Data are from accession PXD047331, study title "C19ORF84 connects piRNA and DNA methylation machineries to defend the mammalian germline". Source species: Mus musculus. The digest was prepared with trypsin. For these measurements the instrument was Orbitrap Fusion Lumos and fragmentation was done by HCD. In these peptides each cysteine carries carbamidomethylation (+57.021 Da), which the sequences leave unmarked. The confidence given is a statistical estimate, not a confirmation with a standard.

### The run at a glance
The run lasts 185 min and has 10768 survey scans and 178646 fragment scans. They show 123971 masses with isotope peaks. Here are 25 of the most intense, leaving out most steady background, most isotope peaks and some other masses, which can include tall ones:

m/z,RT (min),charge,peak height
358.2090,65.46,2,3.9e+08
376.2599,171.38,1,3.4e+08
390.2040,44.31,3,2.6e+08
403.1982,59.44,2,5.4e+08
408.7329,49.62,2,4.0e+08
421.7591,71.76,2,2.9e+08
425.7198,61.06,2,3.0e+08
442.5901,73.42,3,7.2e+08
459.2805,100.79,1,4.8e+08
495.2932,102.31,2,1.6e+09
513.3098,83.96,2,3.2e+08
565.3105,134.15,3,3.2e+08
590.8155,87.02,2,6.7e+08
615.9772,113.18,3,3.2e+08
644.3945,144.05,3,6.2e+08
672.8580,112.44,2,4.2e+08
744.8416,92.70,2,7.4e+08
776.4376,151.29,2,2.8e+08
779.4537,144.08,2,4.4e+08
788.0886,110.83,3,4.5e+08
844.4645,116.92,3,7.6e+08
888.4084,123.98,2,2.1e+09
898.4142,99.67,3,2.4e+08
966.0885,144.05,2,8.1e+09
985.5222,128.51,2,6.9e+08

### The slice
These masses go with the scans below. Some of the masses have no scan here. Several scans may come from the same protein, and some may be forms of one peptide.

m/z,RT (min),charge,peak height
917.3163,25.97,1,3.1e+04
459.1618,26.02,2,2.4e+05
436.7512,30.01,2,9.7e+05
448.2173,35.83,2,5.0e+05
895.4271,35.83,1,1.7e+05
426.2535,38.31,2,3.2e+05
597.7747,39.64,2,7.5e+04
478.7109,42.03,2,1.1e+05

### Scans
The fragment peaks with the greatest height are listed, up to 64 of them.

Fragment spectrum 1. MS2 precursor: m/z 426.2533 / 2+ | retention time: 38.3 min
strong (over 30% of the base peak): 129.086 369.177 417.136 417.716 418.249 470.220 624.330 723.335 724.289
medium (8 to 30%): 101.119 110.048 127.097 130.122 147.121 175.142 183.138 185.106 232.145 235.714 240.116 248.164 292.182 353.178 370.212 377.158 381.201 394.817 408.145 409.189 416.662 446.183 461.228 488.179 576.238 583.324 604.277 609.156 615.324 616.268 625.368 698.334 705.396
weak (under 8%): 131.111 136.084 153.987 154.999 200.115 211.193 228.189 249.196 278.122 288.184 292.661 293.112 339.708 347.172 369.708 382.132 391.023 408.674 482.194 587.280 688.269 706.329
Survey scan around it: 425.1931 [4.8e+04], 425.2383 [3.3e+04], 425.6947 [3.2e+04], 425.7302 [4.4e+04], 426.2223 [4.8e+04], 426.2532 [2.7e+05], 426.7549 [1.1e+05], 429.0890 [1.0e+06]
Assignments: 624.330 = y5, 248.164 = y2, 705.396 = b6
Likeliest peptide: KVYNVTK
How sure: probable

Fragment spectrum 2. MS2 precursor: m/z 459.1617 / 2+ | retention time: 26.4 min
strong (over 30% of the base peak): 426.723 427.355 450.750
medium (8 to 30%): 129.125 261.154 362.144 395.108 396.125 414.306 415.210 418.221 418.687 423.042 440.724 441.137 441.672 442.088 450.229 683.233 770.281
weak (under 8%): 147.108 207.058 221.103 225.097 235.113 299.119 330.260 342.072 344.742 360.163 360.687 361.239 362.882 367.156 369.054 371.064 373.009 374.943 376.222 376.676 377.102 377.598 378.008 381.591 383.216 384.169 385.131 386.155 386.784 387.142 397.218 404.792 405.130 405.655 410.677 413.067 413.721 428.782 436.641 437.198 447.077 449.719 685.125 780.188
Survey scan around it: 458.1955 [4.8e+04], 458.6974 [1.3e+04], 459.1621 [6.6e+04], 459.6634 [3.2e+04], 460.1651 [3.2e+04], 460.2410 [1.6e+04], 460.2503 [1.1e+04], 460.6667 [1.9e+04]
Assignments: 261.154 = y2, 395.108 = b3, 683.233 = y5, 770.281 = y6, 147.108 = y1, 377.102 = b3-H2O
Likeliest peptide: M[+15.9949]SCM[+15.9949]DNK
How sure: probable

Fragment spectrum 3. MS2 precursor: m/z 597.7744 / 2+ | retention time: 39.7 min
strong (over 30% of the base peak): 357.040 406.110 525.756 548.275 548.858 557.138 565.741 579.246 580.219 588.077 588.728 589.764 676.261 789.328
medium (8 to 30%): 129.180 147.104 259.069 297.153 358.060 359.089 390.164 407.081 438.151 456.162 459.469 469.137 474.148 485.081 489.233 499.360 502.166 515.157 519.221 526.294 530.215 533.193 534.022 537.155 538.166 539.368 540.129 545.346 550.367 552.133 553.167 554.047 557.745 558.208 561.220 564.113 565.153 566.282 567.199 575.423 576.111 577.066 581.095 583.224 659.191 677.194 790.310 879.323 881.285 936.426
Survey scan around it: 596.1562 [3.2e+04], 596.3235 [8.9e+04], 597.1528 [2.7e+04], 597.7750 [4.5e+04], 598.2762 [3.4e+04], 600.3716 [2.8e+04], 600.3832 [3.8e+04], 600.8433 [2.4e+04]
Assignments: 548.275 = y5, 525.756 = y9++, 519.221 = b5, 936.426 = y8
Likeliest peptide: SGNM[+15.9949]IQSANEK
How sure: probable

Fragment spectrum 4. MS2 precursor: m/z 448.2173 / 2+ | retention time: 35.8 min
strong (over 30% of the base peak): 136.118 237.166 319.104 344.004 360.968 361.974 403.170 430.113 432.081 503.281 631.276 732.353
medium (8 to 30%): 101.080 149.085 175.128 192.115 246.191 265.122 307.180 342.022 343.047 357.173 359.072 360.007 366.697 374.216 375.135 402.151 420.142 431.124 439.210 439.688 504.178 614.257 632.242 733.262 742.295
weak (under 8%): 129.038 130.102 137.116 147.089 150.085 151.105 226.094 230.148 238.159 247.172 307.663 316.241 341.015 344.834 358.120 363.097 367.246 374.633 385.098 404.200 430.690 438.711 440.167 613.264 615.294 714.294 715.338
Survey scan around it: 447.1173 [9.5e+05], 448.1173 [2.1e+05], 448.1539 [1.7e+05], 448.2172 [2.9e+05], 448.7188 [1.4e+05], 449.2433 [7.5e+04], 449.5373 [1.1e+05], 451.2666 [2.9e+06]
Assignments: 732.353 = y6, 265.122 = b2, 374.216 = y3, 439.210 = precursor-H2O++, 439.688 = precursor-NH3++, 366.697 = y6++, 715.338 = y6-NH3
Likeliest peptide: YTQEQAR
How sure: probable

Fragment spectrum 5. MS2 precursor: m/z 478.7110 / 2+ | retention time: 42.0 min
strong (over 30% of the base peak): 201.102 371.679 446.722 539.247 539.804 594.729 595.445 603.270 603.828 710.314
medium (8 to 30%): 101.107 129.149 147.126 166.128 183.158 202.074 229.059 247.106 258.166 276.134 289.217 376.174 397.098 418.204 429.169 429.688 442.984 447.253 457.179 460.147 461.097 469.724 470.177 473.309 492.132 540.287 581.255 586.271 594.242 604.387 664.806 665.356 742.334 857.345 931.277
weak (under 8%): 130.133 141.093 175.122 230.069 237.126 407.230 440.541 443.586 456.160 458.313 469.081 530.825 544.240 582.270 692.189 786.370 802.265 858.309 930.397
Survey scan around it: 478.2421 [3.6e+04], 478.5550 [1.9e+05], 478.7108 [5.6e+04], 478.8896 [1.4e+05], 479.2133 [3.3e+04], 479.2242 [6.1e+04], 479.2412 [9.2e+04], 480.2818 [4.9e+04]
Assignments: 710.314 = y5, 857.345 = y6, 429.169 = y6++, 581.255 = y4, 247.106 = b2, 469.724 = precursor-H2O++, 418.204 = y3, 175.122 = y1
Likeliest peptide: VM[+15.9949]EYENR
How sure: probable

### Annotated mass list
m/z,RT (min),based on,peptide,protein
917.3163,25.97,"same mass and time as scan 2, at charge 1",M[+15.9949]SCM[+15.9949]DNK,Flna
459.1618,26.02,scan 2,M[+15.9949]SCM[+15.9949]DNK,Flna
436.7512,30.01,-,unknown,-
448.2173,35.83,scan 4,YTQEQAR,Smoc2
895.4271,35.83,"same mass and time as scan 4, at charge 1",YTQEQAR,Smoc2
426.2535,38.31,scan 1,KVYNVTK,Fads2
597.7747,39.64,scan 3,SGNM[+15.9949]IQSANEK,Clasp1
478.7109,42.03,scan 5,VM[+15.9949]EYENR,Micu1